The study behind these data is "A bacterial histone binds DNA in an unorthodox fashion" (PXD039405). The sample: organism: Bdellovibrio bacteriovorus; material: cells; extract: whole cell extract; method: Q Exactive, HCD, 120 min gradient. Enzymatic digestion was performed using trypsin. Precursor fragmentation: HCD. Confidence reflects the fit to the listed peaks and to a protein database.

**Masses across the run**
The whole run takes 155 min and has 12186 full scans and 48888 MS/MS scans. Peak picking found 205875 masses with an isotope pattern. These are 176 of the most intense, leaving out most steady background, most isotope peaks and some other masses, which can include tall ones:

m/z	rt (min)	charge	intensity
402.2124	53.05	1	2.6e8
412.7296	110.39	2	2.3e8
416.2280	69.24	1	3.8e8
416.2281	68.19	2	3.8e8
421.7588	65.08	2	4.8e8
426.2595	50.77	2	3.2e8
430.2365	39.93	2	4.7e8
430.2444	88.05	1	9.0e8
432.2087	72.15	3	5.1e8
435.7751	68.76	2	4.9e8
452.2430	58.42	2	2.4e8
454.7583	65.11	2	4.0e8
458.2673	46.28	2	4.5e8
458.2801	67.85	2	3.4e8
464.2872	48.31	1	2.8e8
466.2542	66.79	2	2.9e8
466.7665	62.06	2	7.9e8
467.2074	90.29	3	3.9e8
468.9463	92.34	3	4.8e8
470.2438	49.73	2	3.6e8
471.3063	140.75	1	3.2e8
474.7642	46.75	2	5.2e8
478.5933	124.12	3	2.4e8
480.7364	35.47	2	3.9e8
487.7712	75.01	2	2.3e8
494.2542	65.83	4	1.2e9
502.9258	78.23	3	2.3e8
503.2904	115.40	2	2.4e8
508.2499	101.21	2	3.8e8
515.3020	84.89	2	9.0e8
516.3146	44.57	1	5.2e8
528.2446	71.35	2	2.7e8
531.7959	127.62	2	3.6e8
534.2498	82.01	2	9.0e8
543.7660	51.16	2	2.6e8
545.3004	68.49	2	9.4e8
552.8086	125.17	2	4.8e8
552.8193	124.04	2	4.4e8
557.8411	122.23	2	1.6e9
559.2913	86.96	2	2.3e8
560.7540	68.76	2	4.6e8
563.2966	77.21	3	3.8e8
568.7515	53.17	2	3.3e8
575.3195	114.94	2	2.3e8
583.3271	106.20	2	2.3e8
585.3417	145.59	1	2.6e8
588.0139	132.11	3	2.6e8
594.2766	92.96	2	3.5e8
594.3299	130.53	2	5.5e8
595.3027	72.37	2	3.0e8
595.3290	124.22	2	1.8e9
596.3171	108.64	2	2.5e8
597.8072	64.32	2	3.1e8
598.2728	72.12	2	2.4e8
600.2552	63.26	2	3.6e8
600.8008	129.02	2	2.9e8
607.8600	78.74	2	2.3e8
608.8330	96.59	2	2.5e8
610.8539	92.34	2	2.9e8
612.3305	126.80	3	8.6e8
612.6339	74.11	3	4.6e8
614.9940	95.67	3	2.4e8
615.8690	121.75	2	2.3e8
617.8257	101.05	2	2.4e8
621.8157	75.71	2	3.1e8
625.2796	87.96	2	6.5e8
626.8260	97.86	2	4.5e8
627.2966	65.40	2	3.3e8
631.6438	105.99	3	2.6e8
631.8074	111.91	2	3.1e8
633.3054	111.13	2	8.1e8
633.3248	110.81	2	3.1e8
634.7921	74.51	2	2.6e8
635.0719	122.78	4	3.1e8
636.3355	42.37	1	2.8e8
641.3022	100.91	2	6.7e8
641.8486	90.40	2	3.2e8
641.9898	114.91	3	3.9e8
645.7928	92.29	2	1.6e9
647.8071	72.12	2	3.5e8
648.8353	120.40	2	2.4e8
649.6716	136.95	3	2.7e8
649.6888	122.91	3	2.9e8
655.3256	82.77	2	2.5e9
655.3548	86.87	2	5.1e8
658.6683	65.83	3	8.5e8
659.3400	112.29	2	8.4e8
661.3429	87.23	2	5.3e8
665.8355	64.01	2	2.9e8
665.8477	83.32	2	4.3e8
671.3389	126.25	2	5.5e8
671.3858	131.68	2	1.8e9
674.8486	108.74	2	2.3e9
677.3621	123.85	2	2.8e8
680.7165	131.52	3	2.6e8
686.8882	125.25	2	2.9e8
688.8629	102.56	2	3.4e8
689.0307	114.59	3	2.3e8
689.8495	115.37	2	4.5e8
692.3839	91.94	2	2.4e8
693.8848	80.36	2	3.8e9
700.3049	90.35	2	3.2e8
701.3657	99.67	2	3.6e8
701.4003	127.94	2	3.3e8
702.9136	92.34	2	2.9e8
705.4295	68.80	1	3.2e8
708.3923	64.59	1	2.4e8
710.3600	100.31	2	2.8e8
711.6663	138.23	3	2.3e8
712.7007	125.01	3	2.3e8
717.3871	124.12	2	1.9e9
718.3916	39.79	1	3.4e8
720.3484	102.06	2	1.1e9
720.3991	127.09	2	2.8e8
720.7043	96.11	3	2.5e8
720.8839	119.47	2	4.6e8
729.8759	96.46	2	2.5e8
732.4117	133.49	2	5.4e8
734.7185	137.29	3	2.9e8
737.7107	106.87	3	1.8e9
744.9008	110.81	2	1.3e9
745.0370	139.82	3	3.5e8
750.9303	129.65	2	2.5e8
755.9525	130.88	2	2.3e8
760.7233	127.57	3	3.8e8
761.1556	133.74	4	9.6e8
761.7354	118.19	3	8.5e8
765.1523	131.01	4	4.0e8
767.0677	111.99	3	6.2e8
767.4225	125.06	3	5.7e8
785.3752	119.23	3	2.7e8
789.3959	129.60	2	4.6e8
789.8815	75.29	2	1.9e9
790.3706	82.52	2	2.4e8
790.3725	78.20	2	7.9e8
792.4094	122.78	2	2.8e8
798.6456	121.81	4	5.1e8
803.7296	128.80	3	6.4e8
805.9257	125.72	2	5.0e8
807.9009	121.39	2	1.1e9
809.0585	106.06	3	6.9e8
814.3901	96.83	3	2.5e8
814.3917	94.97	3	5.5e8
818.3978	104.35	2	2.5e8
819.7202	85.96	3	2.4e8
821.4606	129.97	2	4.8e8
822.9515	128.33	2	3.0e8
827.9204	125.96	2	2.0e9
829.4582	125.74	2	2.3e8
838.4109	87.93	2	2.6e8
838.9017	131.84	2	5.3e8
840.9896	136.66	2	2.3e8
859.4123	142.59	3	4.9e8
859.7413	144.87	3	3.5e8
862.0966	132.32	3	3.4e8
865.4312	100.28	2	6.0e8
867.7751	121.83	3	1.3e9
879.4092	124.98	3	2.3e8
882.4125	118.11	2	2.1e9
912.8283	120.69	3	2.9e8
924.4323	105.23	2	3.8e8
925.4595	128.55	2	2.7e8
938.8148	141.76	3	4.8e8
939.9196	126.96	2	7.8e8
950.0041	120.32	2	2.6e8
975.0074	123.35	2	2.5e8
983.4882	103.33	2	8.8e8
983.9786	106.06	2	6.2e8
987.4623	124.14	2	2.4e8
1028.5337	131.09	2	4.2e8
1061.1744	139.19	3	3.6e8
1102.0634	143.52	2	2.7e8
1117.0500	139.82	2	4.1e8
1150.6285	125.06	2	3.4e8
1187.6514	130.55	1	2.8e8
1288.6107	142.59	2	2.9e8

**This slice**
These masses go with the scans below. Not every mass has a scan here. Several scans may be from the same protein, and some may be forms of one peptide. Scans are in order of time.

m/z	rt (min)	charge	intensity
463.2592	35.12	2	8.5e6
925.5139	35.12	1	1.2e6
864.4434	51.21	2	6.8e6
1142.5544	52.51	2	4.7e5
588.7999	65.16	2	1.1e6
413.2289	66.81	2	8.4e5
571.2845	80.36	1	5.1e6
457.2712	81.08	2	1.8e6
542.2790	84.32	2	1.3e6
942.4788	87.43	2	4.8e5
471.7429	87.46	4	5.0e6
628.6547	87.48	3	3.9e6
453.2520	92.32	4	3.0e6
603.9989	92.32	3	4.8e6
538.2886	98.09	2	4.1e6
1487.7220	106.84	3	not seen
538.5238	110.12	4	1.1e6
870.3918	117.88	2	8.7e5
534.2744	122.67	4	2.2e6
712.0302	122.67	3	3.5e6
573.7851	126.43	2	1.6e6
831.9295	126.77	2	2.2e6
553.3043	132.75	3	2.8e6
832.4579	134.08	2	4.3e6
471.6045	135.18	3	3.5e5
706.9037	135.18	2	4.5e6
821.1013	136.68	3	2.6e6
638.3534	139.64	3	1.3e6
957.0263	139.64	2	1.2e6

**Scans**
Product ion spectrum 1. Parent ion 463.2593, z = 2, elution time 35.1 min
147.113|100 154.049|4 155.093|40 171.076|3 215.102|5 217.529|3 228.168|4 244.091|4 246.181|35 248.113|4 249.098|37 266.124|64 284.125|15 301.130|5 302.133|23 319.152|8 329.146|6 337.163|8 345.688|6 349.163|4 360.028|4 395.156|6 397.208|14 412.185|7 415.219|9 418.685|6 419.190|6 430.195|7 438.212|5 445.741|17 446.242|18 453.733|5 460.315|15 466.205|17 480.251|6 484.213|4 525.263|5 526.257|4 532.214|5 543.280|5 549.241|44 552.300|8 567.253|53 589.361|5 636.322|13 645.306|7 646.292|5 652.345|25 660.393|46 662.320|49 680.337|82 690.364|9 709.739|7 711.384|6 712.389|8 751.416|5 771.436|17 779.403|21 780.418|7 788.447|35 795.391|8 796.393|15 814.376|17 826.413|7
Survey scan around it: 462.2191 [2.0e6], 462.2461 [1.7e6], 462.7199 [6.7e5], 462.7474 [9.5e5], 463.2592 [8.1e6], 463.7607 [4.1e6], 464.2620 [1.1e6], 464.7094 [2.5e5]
Sequence: HQAETLVK, firm, 99%
Protein: Dihydroflavonol-4-reductase (dfrA, Q6MRE5)
Fragment matches: 147.113: y1; 246.181: y2; 460.315: y4; 589.361: y5; 660.393: y6; 788.447: y7; 266.124: b2; 337.163: b3; 466.205: b4; 567.253: b5; 680.337: b6; 779.403: b7; 248.113: b2-H2O; 249.098: b2-NH3; 319.152: b3-H2O; 549.241: b5-H2O; 662.320: b6-H2O; 438.212: a4; 652.345: a6; 284.125: AET-H2O internal; 302.133: AET internal; 329.146: QAE internal; 415.219: AETL internal; 430.195: QAET internal

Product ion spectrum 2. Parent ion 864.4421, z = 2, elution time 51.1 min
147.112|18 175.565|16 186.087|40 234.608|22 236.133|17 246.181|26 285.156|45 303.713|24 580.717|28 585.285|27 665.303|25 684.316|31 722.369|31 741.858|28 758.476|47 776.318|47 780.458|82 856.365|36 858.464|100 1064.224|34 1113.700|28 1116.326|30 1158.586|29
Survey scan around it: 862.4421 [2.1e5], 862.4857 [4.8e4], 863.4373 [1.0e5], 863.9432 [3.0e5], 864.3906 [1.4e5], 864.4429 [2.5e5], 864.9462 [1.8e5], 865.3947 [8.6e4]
Sequence: unidentified

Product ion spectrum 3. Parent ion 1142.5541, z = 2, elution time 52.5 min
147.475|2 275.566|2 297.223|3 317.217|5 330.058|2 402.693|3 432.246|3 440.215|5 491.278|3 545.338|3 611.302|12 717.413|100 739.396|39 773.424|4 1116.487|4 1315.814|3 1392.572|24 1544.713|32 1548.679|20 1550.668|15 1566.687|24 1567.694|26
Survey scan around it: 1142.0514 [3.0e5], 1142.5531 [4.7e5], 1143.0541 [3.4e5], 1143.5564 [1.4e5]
Sequence: none found

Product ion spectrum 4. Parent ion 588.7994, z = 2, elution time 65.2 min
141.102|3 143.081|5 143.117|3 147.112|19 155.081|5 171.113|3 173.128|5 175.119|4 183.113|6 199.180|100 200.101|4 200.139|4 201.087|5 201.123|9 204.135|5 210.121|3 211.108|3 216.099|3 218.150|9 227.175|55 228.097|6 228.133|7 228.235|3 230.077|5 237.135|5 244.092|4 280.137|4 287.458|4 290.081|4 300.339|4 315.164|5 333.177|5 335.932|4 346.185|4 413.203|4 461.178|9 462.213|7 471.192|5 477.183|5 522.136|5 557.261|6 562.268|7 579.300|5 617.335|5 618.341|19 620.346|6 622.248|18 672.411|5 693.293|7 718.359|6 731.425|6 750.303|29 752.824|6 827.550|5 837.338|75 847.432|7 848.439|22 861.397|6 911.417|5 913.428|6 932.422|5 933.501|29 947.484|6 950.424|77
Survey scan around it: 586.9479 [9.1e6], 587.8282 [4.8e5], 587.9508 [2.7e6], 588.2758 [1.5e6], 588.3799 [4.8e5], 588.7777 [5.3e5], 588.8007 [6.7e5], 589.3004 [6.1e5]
Sequence: LILSGAC[+57.0215]EEGK, firm, 99%
Protein: Uncharacterized protein (Bd1593, Q6MMN3)
Fragment matches: 147.112: y1; 204.135: y2; 333.177: y3; 462.213: y4; 622.248: y5; 693.293: y6; 750.303: y7; 837.338: y8; 950.424: y9; 227.175: b2; 315.164: y3-H2O; 932.422: y9-H2O; 199.180: a2; 173.128: LS-CO internal; 183.113: LS-H2O internal; 201.123: LS internal; 216.099: SGA internal; 290.081: C[+57.0215]E internal

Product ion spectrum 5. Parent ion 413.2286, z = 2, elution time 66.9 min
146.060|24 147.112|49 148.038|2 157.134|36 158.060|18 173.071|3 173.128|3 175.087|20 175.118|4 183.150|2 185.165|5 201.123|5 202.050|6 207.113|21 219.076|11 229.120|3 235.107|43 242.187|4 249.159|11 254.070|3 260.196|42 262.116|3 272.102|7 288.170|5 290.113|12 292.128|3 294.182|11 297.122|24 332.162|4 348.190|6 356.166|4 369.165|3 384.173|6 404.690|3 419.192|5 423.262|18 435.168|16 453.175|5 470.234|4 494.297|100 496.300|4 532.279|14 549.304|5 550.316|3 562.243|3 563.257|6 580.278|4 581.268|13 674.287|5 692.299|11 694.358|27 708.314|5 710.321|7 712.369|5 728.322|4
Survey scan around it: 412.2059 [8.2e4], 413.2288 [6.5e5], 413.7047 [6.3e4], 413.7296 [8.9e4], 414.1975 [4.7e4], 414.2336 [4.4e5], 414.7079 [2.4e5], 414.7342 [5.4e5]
Sequence: M[+15.9949]ALSIFK, good, 90%
Protein: Uncharacterized protein (LMANV2_230049, A0AAQ1NVZ7, Leptospira interrogans)
Fragment matches: 147.112: y1; 294.182: y2; 494.297: y4; 219.076: b2; 332.162: b3; 419.192: b4; 532.279: b5; 348.190: SIF internal

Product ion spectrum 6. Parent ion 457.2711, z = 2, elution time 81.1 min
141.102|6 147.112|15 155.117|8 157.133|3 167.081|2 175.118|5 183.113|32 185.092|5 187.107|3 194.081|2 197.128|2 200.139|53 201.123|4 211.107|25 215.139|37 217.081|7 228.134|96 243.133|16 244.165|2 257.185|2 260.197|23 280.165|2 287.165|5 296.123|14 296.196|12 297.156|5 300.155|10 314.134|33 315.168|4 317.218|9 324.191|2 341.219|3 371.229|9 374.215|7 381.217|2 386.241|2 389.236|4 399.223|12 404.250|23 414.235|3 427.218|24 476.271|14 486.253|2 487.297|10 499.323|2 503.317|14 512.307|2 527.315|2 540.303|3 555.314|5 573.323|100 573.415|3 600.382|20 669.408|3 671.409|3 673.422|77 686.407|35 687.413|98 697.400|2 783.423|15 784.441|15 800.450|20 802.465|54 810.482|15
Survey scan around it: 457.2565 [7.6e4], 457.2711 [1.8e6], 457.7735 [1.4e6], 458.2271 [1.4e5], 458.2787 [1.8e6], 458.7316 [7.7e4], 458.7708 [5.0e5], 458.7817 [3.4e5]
Sequence: LNLPSEIK, good, 95%
Protein: Uncharacterized protein (Bd3030, Q6MIW5)
Fragment matches: 147.112: y1; 260.197: y2; 389.236: y3; 476.271: y4; 573.323: y5; 287.165: y5(2+); 686.407: y6; 800.450: y7; 228.134: b2; 341.219: b3; 371.229: y3-H2O; 555.314: y5-H2O; 783.423: y7-NH3; 211.107: b2-NH3; 324.191: b3-NH3; 200.139: a2; 167.081: PS-H2O internal; 185.092: PS internal; 215.139: EI-CO internal; 217.081: SE internal; 243.133: EI internal; 296.123: PSE-H2O internal; 314.134: PSE internal; 427.218: LPSE internal
Probable second peptide in the scan: NLSLLQAR/2 at m/z 457.77, with 175.118: y1; 315.168: b3; 374.215: y3; 487.297: y4; 600.382: y5; 687.413: y6

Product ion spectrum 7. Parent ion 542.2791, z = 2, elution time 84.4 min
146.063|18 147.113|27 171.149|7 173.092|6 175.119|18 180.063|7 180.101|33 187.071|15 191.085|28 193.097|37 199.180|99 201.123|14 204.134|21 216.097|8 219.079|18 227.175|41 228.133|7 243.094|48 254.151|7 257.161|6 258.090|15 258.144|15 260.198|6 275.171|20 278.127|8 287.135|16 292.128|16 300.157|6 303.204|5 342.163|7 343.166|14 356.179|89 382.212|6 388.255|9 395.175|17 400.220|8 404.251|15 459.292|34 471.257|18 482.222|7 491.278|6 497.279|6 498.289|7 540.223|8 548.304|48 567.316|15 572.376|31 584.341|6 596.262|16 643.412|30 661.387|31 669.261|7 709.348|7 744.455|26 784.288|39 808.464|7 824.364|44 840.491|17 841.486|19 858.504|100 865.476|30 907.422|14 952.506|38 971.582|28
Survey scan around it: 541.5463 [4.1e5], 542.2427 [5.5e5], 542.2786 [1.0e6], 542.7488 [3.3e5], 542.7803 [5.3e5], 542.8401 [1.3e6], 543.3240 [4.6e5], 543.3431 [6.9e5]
Sequence: MSGFLGSTVGK, firm, 99%
Protein: Putative cytochrome B subunit (sdhC, Q6MRQ1)
Fragment matches: 147.113: y1; 204.134: y2; 303.204: y3; 404.251: y4; 491.278: y5; 548.304: y6; 661.387: y7; 808.464: y8; 865.476: y9; 952.506: y10; 219.079: b2; 258.090: b3-H2O; 191.085: a2; 258.144: LGS internal; 292.128: SGF internal
Probable second peptide in the scan: ILNTALALQK/2 at m/z 542.84, with 227.175: b2; 275.171: y2; 388.255: y3; 459.292: y4; 572.376: y5; 643.412: y6; 744.455: y7; 858.504: y8; 971.582: y9

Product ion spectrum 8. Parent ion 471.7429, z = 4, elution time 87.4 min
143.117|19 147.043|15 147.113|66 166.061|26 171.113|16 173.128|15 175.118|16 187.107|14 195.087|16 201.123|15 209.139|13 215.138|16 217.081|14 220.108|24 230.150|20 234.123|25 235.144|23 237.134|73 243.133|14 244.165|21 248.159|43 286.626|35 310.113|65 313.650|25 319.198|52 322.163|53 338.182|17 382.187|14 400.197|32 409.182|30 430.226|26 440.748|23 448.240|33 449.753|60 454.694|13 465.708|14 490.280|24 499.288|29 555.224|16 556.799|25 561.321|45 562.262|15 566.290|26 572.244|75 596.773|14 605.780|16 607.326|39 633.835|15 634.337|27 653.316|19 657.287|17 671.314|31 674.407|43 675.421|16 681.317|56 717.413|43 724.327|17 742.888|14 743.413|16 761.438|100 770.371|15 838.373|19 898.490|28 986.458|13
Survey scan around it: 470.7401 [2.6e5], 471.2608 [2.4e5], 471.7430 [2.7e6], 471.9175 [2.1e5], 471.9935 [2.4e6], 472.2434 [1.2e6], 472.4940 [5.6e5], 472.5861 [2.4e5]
Sequence: YVHGDVTDVHSLLEATK, firm, 99%
Protein: Dihydroflavonol-4-reductase (dfrA, Q6MRE5)
Fragment matches: 147.113: y1; 248.159: y2; 319.198: y3; 448.240: y4; 561.321: y5; 674.407: y6; 761.438: y7; 898.490: y8; 449.753: y8(2+); 499.288: y9(2+); 556.799: y10(2+); 607.326: y11(2+); 742.888: y14(2+); 400.197: b3; 572.244: b5; 286.626: b5(2+); 671.314: b6; 986.458: b9; 562.262: b10(2+); 605.780: b11(2+); 230.150: y2-H2O; 430.226: y4-H2O; 440.748: y8-H2O(2+); 490.280: y9-H2O(2+); 382.187: b3-H2O; 220.108: b4-H2O(2+); 596.773: b11-H2O(2+); 235.144: a2; 173.128: VT-CO internal; 195.087: HG internal; 201.123: VT internal; 209.139: VH-CO internal; 215.138: LE-CO internal; 217.081: TD internal; 237.134: VH internal; 243.133: LE internal; 310.113: HGD internal; 338.182: HSL internal; 409.182: VHGD internal

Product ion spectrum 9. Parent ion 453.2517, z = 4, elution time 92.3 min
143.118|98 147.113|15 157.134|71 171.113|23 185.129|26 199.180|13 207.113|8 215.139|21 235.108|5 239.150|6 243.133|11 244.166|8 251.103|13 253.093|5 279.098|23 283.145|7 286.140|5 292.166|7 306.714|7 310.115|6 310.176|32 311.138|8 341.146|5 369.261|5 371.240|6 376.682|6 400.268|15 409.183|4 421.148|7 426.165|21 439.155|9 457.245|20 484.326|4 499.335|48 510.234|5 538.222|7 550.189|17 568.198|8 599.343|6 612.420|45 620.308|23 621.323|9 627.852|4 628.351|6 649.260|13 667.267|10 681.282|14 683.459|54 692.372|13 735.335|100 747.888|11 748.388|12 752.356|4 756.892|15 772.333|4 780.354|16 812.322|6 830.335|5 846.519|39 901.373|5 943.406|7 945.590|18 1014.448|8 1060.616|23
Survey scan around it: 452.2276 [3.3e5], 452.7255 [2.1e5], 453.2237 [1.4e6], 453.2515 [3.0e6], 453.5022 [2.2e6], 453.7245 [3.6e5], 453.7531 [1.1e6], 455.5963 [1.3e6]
Sequence: ALLEEGHDVYALVRPK, firm, 99%
Protein: Dihydroflavonol-4-reductase (dfrA, Q6MRE5)
Fragment matches: 147.113: y1; 244.166: y2; 400.268: y3; 499.335: y4; 612.420: y5; 306.714: y5(2+); 683.459: y6; 846.519: y7; 945.590: y8; 1060.616: y9; 599.343: y10(2+); 627.852: y11(2+); 692.372: y12(2+); 756.892: y13(2+); 185.129: b2; 747.888: y13-H2O(2+); 748.388: y13-NH3(2+); 157.134: a2; 207.113: YA-CO internal; 215.139: LE-CO internal; 235.108: YA internal; 243.133: LE internal; 253.093: HD internal; 310.115: GHD internal; 369.261: LVR internal; 409.183: GHDV internal; 439.155: EGHD internal; 628.351: y11(2+) isotope

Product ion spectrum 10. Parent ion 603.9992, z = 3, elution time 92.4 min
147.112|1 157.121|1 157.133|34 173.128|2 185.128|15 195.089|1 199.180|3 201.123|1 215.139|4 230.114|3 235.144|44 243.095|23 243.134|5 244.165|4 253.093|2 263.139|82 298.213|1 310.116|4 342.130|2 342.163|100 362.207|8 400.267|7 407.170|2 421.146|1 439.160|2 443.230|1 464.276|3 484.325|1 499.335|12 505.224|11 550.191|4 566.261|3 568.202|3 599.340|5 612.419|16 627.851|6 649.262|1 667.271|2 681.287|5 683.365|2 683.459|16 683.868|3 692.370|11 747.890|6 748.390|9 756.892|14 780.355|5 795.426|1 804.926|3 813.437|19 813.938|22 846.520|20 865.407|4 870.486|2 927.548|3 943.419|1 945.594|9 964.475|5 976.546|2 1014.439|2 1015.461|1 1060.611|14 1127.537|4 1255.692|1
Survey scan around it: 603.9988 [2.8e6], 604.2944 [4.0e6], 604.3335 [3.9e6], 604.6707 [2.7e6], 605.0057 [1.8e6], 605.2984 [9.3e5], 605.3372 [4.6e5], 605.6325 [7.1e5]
Same neutral mass as scan 9, in a different charge state and at about the same time. The peaks in common include that scan's y6, y7, y8, y9, y10(2+), y11(2+), y12(2+) and y13(2+).
Sequence: ALLEEGHDVYALVRPK, firm, 99%
Protein: Dihydroflavonol-4-reductase (dfrA, Q6MRE5)
Fragment matches: 147.112: y1; 244.165: y2; 400.267: y3; 499.335: y4; 612.419: y5; 683.459: y6; 846.520: y7; 945.594: y8; 1060.611: y9; 599.340: y10(2+); 627.851: y11(2+); 692.370: y12(2+); 756.892: y13(2+); 813.437: y14(2+); 185.128: b2; 298.213: b3; 865.407: b8; 964.475: b9; 1127.537: b10; 683.365: y12-H2O(2+); 747.890: y13-H2O(2+); 804.926: y14-NH3(2+); 157.133: a2; 195.089: GH internal; 215.139: LE-CO internal; 235.144: VY-CO internal; 243.134: LE internal; 253.093: HD internal; 263.139: VY internal; 310.116: GHD internal; 439.160: EGHD internal; 748.390: y13-H2O(2+) isotope; 813.938: y14(2+) isotope

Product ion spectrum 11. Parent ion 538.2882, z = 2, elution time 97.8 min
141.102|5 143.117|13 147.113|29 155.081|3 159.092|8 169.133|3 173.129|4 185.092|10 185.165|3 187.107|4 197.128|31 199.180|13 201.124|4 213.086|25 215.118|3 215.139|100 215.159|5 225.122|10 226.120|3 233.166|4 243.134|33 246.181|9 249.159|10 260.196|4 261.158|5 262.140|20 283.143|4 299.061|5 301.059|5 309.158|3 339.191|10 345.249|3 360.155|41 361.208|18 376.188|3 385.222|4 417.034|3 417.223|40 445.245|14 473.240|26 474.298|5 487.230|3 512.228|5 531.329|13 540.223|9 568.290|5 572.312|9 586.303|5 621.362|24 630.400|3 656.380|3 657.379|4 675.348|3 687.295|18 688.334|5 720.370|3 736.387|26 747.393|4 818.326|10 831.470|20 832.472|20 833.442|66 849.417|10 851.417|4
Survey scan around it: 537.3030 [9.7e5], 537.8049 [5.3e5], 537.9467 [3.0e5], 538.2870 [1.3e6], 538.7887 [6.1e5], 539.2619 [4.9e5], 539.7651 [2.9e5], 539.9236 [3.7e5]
Sequence: LEPDFIVDK, firm, 99%
Protein: Uncharacterized protein (Bd3030, Q6MIW5)
Fragment matches: 147.113: y1; 262.140: y2; 361.208: y3; 621.362: y5; 736.387: y6; 833.442: y7; 417.223: y7(2+); 243.134: b2; 225.122: b2-H2O; 215.139: a2; 185.092: PD-CO internal; 213.086: PD internal; 233.166: FI-CO internal; 261.158: FI internal; 360.155: PDF internal; 376.188: DFI internal; 473.240: PDFI internal

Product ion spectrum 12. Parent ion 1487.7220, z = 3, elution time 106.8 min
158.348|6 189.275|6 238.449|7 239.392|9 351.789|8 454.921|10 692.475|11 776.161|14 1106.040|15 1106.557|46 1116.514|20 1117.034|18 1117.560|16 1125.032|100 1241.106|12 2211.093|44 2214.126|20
Sequence: none found

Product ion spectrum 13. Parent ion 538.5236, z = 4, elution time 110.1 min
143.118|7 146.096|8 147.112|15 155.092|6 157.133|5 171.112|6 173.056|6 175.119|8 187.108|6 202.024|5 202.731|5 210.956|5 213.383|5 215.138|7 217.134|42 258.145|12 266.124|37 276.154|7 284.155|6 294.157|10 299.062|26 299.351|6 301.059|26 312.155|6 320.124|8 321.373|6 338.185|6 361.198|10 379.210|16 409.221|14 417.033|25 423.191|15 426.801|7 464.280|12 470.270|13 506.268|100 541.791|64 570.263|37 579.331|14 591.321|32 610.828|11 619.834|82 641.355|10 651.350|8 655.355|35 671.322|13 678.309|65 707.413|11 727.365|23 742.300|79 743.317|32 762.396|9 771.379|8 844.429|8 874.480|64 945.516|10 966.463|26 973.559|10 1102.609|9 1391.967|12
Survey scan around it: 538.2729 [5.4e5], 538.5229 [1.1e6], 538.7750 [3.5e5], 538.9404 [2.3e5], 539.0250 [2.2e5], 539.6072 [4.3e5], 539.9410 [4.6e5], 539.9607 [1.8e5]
Sequence: HQLPDGLLHAVGAVGDFM[+15.9949]EK with an M+1 precursor, firm, 99%
Protein: Dihydroflavonol-4-reductase (dfrA, Q6MRE5)
Fragment matches: 147.112: y1; 276.154: y2; 423.191: y3; 570.263: y4; 742.300: y6; 266.124: b2; 379.210: b3; 874.480: b8; 506.268: b9(2+); 541.791: b10(2+); 591.321: b11(2+); 619.834: b12(2+); 655.355: b13(2+); 470.270: b14(3+); 258.145: y2-H2O; 678.309: y6-CH4SO; 771.379: y15-H2O(2+); 361.198: b3-H2O; 610.828: b12-H2O(2+); 143.118: GL-CO internal; 171.112: GL internal; 173.056: DG internal; 320.124: GDF internal

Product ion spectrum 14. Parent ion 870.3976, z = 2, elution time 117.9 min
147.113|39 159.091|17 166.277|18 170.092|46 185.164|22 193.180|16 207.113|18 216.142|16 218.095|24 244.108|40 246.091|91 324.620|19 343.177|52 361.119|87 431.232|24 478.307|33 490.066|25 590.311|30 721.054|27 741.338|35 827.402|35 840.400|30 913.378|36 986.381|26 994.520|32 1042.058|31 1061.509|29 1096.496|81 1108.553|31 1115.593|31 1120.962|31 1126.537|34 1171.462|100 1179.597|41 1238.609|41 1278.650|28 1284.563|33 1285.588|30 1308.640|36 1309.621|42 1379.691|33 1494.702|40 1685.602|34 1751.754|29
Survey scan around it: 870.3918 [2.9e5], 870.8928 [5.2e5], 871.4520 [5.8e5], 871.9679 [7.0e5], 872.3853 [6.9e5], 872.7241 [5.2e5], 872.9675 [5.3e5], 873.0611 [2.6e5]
Sequence: NMDAAENC[+57.0215]VQEALFK, good, 90%
Protein: Uncharacterized protein (Bd1593, Q6MMN3)
Fragment matches: 147.113: y1; 478.307: y4; 994.520: y8; 1108.553: y9; 1308.640: y11; 1379.691: y12; 1494.702: y13; 246.091: b2; 361.119: b3; 590.311: y5-NH3; 218.095: a2

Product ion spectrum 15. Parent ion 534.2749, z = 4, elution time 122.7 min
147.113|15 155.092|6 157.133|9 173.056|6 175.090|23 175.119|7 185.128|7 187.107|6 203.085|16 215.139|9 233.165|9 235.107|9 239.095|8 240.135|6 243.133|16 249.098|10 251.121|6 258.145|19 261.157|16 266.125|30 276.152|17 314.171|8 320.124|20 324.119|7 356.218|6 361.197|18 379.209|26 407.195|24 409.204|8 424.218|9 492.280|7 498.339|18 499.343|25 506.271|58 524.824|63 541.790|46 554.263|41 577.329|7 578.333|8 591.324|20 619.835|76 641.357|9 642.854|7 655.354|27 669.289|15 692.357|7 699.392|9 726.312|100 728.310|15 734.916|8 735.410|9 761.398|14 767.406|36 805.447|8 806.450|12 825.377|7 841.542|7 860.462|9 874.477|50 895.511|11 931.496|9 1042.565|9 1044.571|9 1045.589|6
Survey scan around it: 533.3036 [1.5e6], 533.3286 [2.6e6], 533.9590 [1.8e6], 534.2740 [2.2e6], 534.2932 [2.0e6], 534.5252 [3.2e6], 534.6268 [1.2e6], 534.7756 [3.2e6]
Sequence: HQLPDGLLHAVGAVGDFMEK, firm, 99%
Protein: Dihydroflavonol-4-reductase (dfrA, Q6MRE5)
Fragment matches: 147.113: y1; 276.152: y2; 407.195: y3; 554.263: y4; 669.289: y5; 726.312: y6; 825.377: y7; 266.125: b2; 379.209: b3; 761.398: b7; 874.477: b8; 506.271: b9(2+); 541.790: b10(2+); 591.324: b11(2+); 619.835: b12(2+); 655.354: b13(2+); 258.145: y2-H2O; 249.098: b2-NH3; 361.197: b3-H2O; 173.056: DG internal; 320.124: GDF internal

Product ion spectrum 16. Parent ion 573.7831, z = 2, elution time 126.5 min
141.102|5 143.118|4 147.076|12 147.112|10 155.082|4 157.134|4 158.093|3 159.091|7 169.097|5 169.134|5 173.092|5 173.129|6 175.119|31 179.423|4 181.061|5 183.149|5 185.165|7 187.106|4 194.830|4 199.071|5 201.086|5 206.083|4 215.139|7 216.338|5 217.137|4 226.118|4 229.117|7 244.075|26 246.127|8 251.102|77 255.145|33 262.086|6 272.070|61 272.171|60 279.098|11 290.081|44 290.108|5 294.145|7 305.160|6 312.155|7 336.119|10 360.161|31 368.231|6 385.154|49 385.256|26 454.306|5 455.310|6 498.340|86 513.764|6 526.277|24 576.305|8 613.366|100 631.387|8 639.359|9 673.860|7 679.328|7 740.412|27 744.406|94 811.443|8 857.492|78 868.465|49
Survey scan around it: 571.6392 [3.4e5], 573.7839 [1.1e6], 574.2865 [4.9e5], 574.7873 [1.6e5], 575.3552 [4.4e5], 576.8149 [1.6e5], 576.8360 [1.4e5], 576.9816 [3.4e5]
Sequence: DYGATLGFFR, firm, 98%
Protein: Uncharacterized protein (Bd0388, Q6MQS2)
Fragment matches: 175.119: y1; 526.277: y4; 639.359: y5; 740.412: y6; 811.443: y7; 868.465: y8; 279.098: b2; 336.119: b3; 158.093: y1-NH3; 305.160: y2-NH3; 251.102: a2
Probable second peptide in the scan: EC[+57.0215]LMDLLPR/2 at m/z 573.79, with 272.171: y2; 290.081: b2; 385.256: y3; 498.340: y4; 613.366: y5; 744.406: y6; 857.492: y7

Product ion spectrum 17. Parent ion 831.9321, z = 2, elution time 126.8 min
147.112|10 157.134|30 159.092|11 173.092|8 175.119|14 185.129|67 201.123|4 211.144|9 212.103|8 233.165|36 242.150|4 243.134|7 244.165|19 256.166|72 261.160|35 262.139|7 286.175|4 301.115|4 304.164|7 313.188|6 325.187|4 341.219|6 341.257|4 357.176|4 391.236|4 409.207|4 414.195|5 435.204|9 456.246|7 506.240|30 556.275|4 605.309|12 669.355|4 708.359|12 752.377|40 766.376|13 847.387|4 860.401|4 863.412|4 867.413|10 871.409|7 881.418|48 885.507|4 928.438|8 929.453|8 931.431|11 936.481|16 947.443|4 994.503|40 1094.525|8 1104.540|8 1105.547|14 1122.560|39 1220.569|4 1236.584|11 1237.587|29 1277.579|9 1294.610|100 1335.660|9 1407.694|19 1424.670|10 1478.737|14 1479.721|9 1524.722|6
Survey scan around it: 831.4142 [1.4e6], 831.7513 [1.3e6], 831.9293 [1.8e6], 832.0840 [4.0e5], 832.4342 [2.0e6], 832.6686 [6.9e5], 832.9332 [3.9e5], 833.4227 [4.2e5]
Sequence: LAALGDQLEFVAMER, firm, 99%
Protein: Uncharacterized protein (Bd1593, Q6MMN3)
Fragment matches: 175.119: y1; 304.164: y2; 435.204: y3; 506.240: y4; 605.309: y5; 752.377: y6; 881.418: y7; 994.503: y8; 1122.560: y9; 1237.587: y10; 1294.610: y11; 1407.694: y12; 1478.737: y13; 185.129: b2; 256.166: b3; 669.355: b7; 863.412: y7-H2O; 1220.569: y10-NH3; 1277.579: y11-NH3; 766.376: y14-H2O(2+); 157.134: a2; 242.150: QL internal; 243.134: LE internal; 301.115: GDQ internal; 313.188: AALG internal; 357.176: DQL internal

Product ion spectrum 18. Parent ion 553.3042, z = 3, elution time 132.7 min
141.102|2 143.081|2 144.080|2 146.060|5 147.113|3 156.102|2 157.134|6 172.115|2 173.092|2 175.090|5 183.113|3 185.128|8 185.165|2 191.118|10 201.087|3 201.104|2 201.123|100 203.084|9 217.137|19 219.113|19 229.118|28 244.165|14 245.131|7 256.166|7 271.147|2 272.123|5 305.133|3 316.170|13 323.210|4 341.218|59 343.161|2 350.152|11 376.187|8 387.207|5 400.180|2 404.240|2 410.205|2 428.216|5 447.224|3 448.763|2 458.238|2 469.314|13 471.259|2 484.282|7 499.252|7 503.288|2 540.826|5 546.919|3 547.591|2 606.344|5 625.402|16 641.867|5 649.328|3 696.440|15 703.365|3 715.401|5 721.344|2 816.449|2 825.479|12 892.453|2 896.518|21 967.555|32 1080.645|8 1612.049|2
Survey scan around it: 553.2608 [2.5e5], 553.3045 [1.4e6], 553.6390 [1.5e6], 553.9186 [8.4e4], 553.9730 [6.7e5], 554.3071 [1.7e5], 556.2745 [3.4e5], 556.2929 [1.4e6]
Sequence: DLFAMIAAEAGVKPPK, firm, 99%
Protein: Dihydroflavonol-4-reductase (dfrA, Q6MRE5)
Fragment matches: 147.113: y1; 244.165: y2; 341.218: y3; 469.314: y4; 625.402: y6; 696.440: y7; 825.479: y8; 896.518: y9; 448.763: y9(2+); 967.555: y10; 484.282: y10(2+); 1080.645: y11; 540.826: y11(2+); 606.344: y12(2+); 641.867: y13(2+); 715.401: y14(2+); 229.118: b2; 376.187: b3; 447.224: b4; 323.210: y3-H2O; 404.240: y8-H2O(2+); 201.123: a2; 143.081: AA internal; 157.134: IA-CO internal; 173.092: AE-CO internal; 175.090: AM-CO internal; 185.128: IA internal; 191.118: FA-CO internal; 201.087: AE internal; 203.084: AM internal; 217.137: MI-CO internal; 219.113: FA internal; 245.131: MI internal; 256.166: IAA internal; 272.123: AAE internal; 316.170: AMI internal; 343.161: AAEA internal; 350.152: FAM internal; 387.207: AMIA internal

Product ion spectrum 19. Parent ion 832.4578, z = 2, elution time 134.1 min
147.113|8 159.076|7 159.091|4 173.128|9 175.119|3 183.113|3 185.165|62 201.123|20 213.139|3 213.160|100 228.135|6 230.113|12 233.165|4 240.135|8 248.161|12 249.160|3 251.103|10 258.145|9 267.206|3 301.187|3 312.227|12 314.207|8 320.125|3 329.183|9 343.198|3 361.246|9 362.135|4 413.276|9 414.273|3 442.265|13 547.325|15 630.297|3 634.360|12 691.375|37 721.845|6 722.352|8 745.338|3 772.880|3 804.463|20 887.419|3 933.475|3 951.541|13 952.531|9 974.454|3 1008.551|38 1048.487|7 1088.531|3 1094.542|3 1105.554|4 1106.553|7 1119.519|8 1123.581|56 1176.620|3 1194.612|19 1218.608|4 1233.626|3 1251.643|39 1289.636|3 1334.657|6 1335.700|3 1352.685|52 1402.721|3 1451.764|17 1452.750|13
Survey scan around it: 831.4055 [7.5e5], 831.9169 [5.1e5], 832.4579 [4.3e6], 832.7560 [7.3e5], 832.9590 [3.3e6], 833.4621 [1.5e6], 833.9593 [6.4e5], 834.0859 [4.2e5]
Sequence: VLVTGAN[+0.9840]GFLGSWLTK, firm, 99%
Protein: Dihydroflavonol-4-reductase (dfrA, Q6MRE5)
Fragment matches: 147.113: y1; 248.161: y2; 361.246: y3; 547.325: y4; 634.360: y5; 691.375: y6; 804.463: y7; 951.541: y8; 1008.551: y9; 1123.581: y10; 1194.612: y11; 1251.643: y12; 1352.685: y13; 1451.764: y14; 213.160: b2; 312.227: b3; 413.276: b4; 1105.554: y10-H2O; 1106.553: y10-NH3; 1176.620: y11-H2O; 1233.626: y12-H2O; 1334.657: y13-H2O; 185.165: a2; 159.076: TG internal; 173.128: VT-CO internal; 183.113: VT-H2O internal; 201.123: VT internal; 230.113: TGA internal; 240.135: VTG-H2O internal; 258.145: VTG internal; 314.207: LVT internal; 320.125: N[+0.9840]GF internal; 329.183: VTGA internal; 159.091: W immonium

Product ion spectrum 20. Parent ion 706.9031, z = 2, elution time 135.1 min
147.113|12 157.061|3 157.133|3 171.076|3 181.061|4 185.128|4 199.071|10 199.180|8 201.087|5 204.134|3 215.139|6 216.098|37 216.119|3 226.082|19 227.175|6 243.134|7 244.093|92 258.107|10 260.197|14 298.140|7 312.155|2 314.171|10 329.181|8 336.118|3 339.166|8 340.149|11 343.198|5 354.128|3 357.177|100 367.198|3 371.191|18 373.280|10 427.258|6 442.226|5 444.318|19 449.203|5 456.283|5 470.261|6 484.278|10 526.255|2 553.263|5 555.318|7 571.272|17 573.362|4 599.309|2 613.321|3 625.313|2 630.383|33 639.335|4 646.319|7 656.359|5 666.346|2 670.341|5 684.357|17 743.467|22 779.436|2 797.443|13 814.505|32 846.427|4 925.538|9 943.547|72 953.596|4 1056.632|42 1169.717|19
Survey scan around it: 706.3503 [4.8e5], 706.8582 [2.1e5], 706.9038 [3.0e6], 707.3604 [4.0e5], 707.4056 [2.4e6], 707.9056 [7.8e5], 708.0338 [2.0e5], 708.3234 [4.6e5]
Sequence: NELIEALGEAILK, firm, 99%
Protein: Redox-sensitive transcriptional activator (oxyR, Q6MK93)
Fragment matches: 147.113: y1; 260.197: y2; 373.280: y3; 444.318: y4; 573.362: y5; 630.383: y6; 743.467: y7; 814.505: y8; 943.547: y9; 1056.632: y10; 1169.717: y11; 244.093: b2; 357.177: b3; 470.261: b4; 599.309: b5; 670.341: b6; 925.538: y9-H2O; 226.082: b2-H2O; 339.166: b3-H2O; 340.149: b3-NH3; 216.098: a2; 329.181: a3; 157.133: AL-CO internal; 185.128: AL internal; 199.180: LI-CO internal; 201.087: EA internal; 215.139: EL-CO internal; 227.175: LI internal; 243.134: EL internal; 258.107: GEA internal; 314.171: IEA internal; 371.191: EALG internal; 427.258: LIEA internal

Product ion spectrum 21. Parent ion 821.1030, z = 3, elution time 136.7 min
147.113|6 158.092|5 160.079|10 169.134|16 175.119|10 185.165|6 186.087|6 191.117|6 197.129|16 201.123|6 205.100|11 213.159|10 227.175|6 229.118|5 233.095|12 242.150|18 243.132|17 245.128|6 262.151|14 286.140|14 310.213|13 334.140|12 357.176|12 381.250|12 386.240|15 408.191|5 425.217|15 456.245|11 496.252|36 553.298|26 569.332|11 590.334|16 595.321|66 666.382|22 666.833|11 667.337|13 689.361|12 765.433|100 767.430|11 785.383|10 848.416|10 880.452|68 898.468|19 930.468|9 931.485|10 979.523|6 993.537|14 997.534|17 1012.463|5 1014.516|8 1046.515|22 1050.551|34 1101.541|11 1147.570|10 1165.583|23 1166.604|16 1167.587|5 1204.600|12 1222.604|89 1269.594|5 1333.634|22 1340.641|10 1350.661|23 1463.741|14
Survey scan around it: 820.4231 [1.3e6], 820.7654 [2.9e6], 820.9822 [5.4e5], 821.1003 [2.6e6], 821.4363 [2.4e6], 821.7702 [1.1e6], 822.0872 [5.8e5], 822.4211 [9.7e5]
Sequence: not identified

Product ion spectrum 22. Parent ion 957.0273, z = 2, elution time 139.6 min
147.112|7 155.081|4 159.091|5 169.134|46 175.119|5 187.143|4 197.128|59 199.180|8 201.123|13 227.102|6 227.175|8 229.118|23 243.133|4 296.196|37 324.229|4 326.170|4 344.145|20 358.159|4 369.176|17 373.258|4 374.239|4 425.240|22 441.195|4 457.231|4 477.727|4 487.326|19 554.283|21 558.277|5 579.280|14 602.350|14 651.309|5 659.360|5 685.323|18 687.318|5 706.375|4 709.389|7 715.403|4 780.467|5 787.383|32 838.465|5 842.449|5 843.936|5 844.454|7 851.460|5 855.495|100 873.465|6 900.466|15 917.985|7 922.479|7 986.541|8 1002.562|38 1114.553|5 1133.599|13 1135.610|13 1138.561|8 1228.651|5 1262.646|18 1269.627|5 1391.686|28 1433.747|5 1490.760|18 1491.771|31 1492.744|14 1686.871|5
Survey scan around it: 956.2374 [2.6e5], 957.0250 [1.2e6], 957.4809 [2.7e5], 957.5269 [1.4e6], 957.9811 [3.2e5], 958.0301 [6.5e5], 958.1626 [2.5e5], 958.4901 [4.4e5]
Sequence: LLPVVEEMFPGVDLNIK, firm, 99%
Protein: Redox-sensitive transcriptional activator (oxyR, Q6MK93)
Fragment matches: 147.112: y1; 374.239: y3; 487.326: y4; 602.350: y5; 855.495: y8; 1002.562: y9; 1133.599: y10; 1262.646: y11; 1391.686: y12; 1490.760: y13; 1686.871: y15; 843.936: y15(2+); 227.175: b2; 324.229: b3; 838.465: y8-NH3; 199.180: a2; 296.196: PVV internal; 358.159: VEE internal; 369.176: PGVD internal; 425.240: PVVE internal; 554.283: PVVEE internal; 685.323: PVVEEM internal; 1491.771: y13 isotope
Probable second peptide in the scan: DLDITELDVLPEDLEGK/2 at m/z 957.48, with 229.118: b2; 344.145: b3; 457.231: b4; 558.277: b5; 687.318: b6; 787.383: y7; 900.466: y8

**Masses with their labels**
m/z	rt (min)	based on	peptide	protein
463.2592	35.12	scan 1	HQAETLVK	dfrA
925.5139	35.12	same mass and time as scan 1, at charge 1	HQAETLVK	dfrA
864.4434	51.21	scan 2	no label	-
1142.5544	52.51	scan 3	no label	-
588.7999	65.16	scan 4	LILSGAC[+57.0215]EEGK	Uncharacterized protein (Q6MMN3)
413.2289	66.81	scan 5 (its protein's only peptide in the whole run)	M[+15.9949]ALSIFK	Uncharacterized protein (A0AAQ1NVZ7) (rests on one peptide)
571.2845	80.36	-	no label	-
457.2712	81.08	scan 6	LNLPSEIK	Uncharacterized protein (Q6MIW5)
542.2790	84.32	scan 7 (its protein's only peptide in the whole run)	MSGFLGSTVGK	sdhC (rests on one peptide)
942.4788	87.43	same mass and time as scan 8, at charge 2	YVHGDVTDVHSLLEATK	dfrA
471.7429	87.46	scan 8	YVHGDVTDVHSLLEATK	dfrA
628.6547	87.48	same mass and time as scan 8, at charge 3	YVHGDVTDVHSLLEATK	dfrA
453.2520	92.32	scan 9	ALLEEGHDVYALVRPK	dfrA
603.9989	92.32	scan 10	ALLEEGHDVYALVRPK	dfrA
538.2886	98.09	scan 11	LEPDFIVDK	Uncharacterized protein (Q6MIW5)
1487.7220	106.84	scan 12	no label	-
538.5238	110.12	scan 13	HQLPDGLLHAVGAVGDFM[+15.9949]EK with an M+1 precursor	dfrA
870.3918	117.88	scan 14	NMDAAENC[+57.0215]VQEALFK	Uncharacterized protein (Q6MMN3)
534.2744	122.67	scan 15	HQLPDGLLHAVGAVGDFMEK	dfrA
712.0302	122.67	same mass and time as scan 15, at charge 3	HQLPDGLLHAVGAVGDFMEK	dfrA
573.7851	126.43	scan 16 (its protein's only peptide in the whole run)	DYGATLGFFR	Uncharacterized protein (Q6MQS2) (rests on one peptide)
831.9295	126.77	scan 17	LAALGDQLEFVAMER	Uncharacterized protein (Q6MMN3)
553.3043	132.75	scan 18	DLFAMIAAEAGVKPPK	dfrA
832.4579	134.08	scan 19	VLVTGAN[+0.9840]GFLGSWLTK	dfrA
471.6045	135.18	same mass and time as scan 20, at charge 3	NELIEALGEAILK	oxyR
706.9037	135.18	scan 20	NELIEALGEAILK	oxyR
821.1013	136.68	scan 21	no label	-
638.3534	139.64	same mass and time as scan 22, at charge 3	LLPVVEEMFPGVDLNIK	oxyR
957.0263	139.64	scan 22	LLPVVEEMFPGVDLNIK	oxyR

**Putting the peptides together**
- Scans 1, 8, 9, 10, 13, 15, 18 and 19: 6 peptides of Dihydroflavonol-4-reductase (dfrA, Q6MRE5). These scans cover residues 4-35, 48-64, 148-155 and 239-274 of its 330 residues.
- Scans 4, 14 and 17: 3 peptides of Uncharacterized protein (Bd1593, Q6MMN3). These scans cover residues 37-47, 253-267 and 318-332 of its 364 residues.
- Scans 6 and 11: 2 peptides of Uncharacterized protein (Bd3030, Q6MIW5). These scans cover residues 128-135 and 143-151 of its 158 residues.
- Scans 20 and 22: 2 peptides of Redox-sensitive transcriptional activator (oxyR, Q6MK93). These scans cover residues 116-132 and 287-299 of its 319 residues.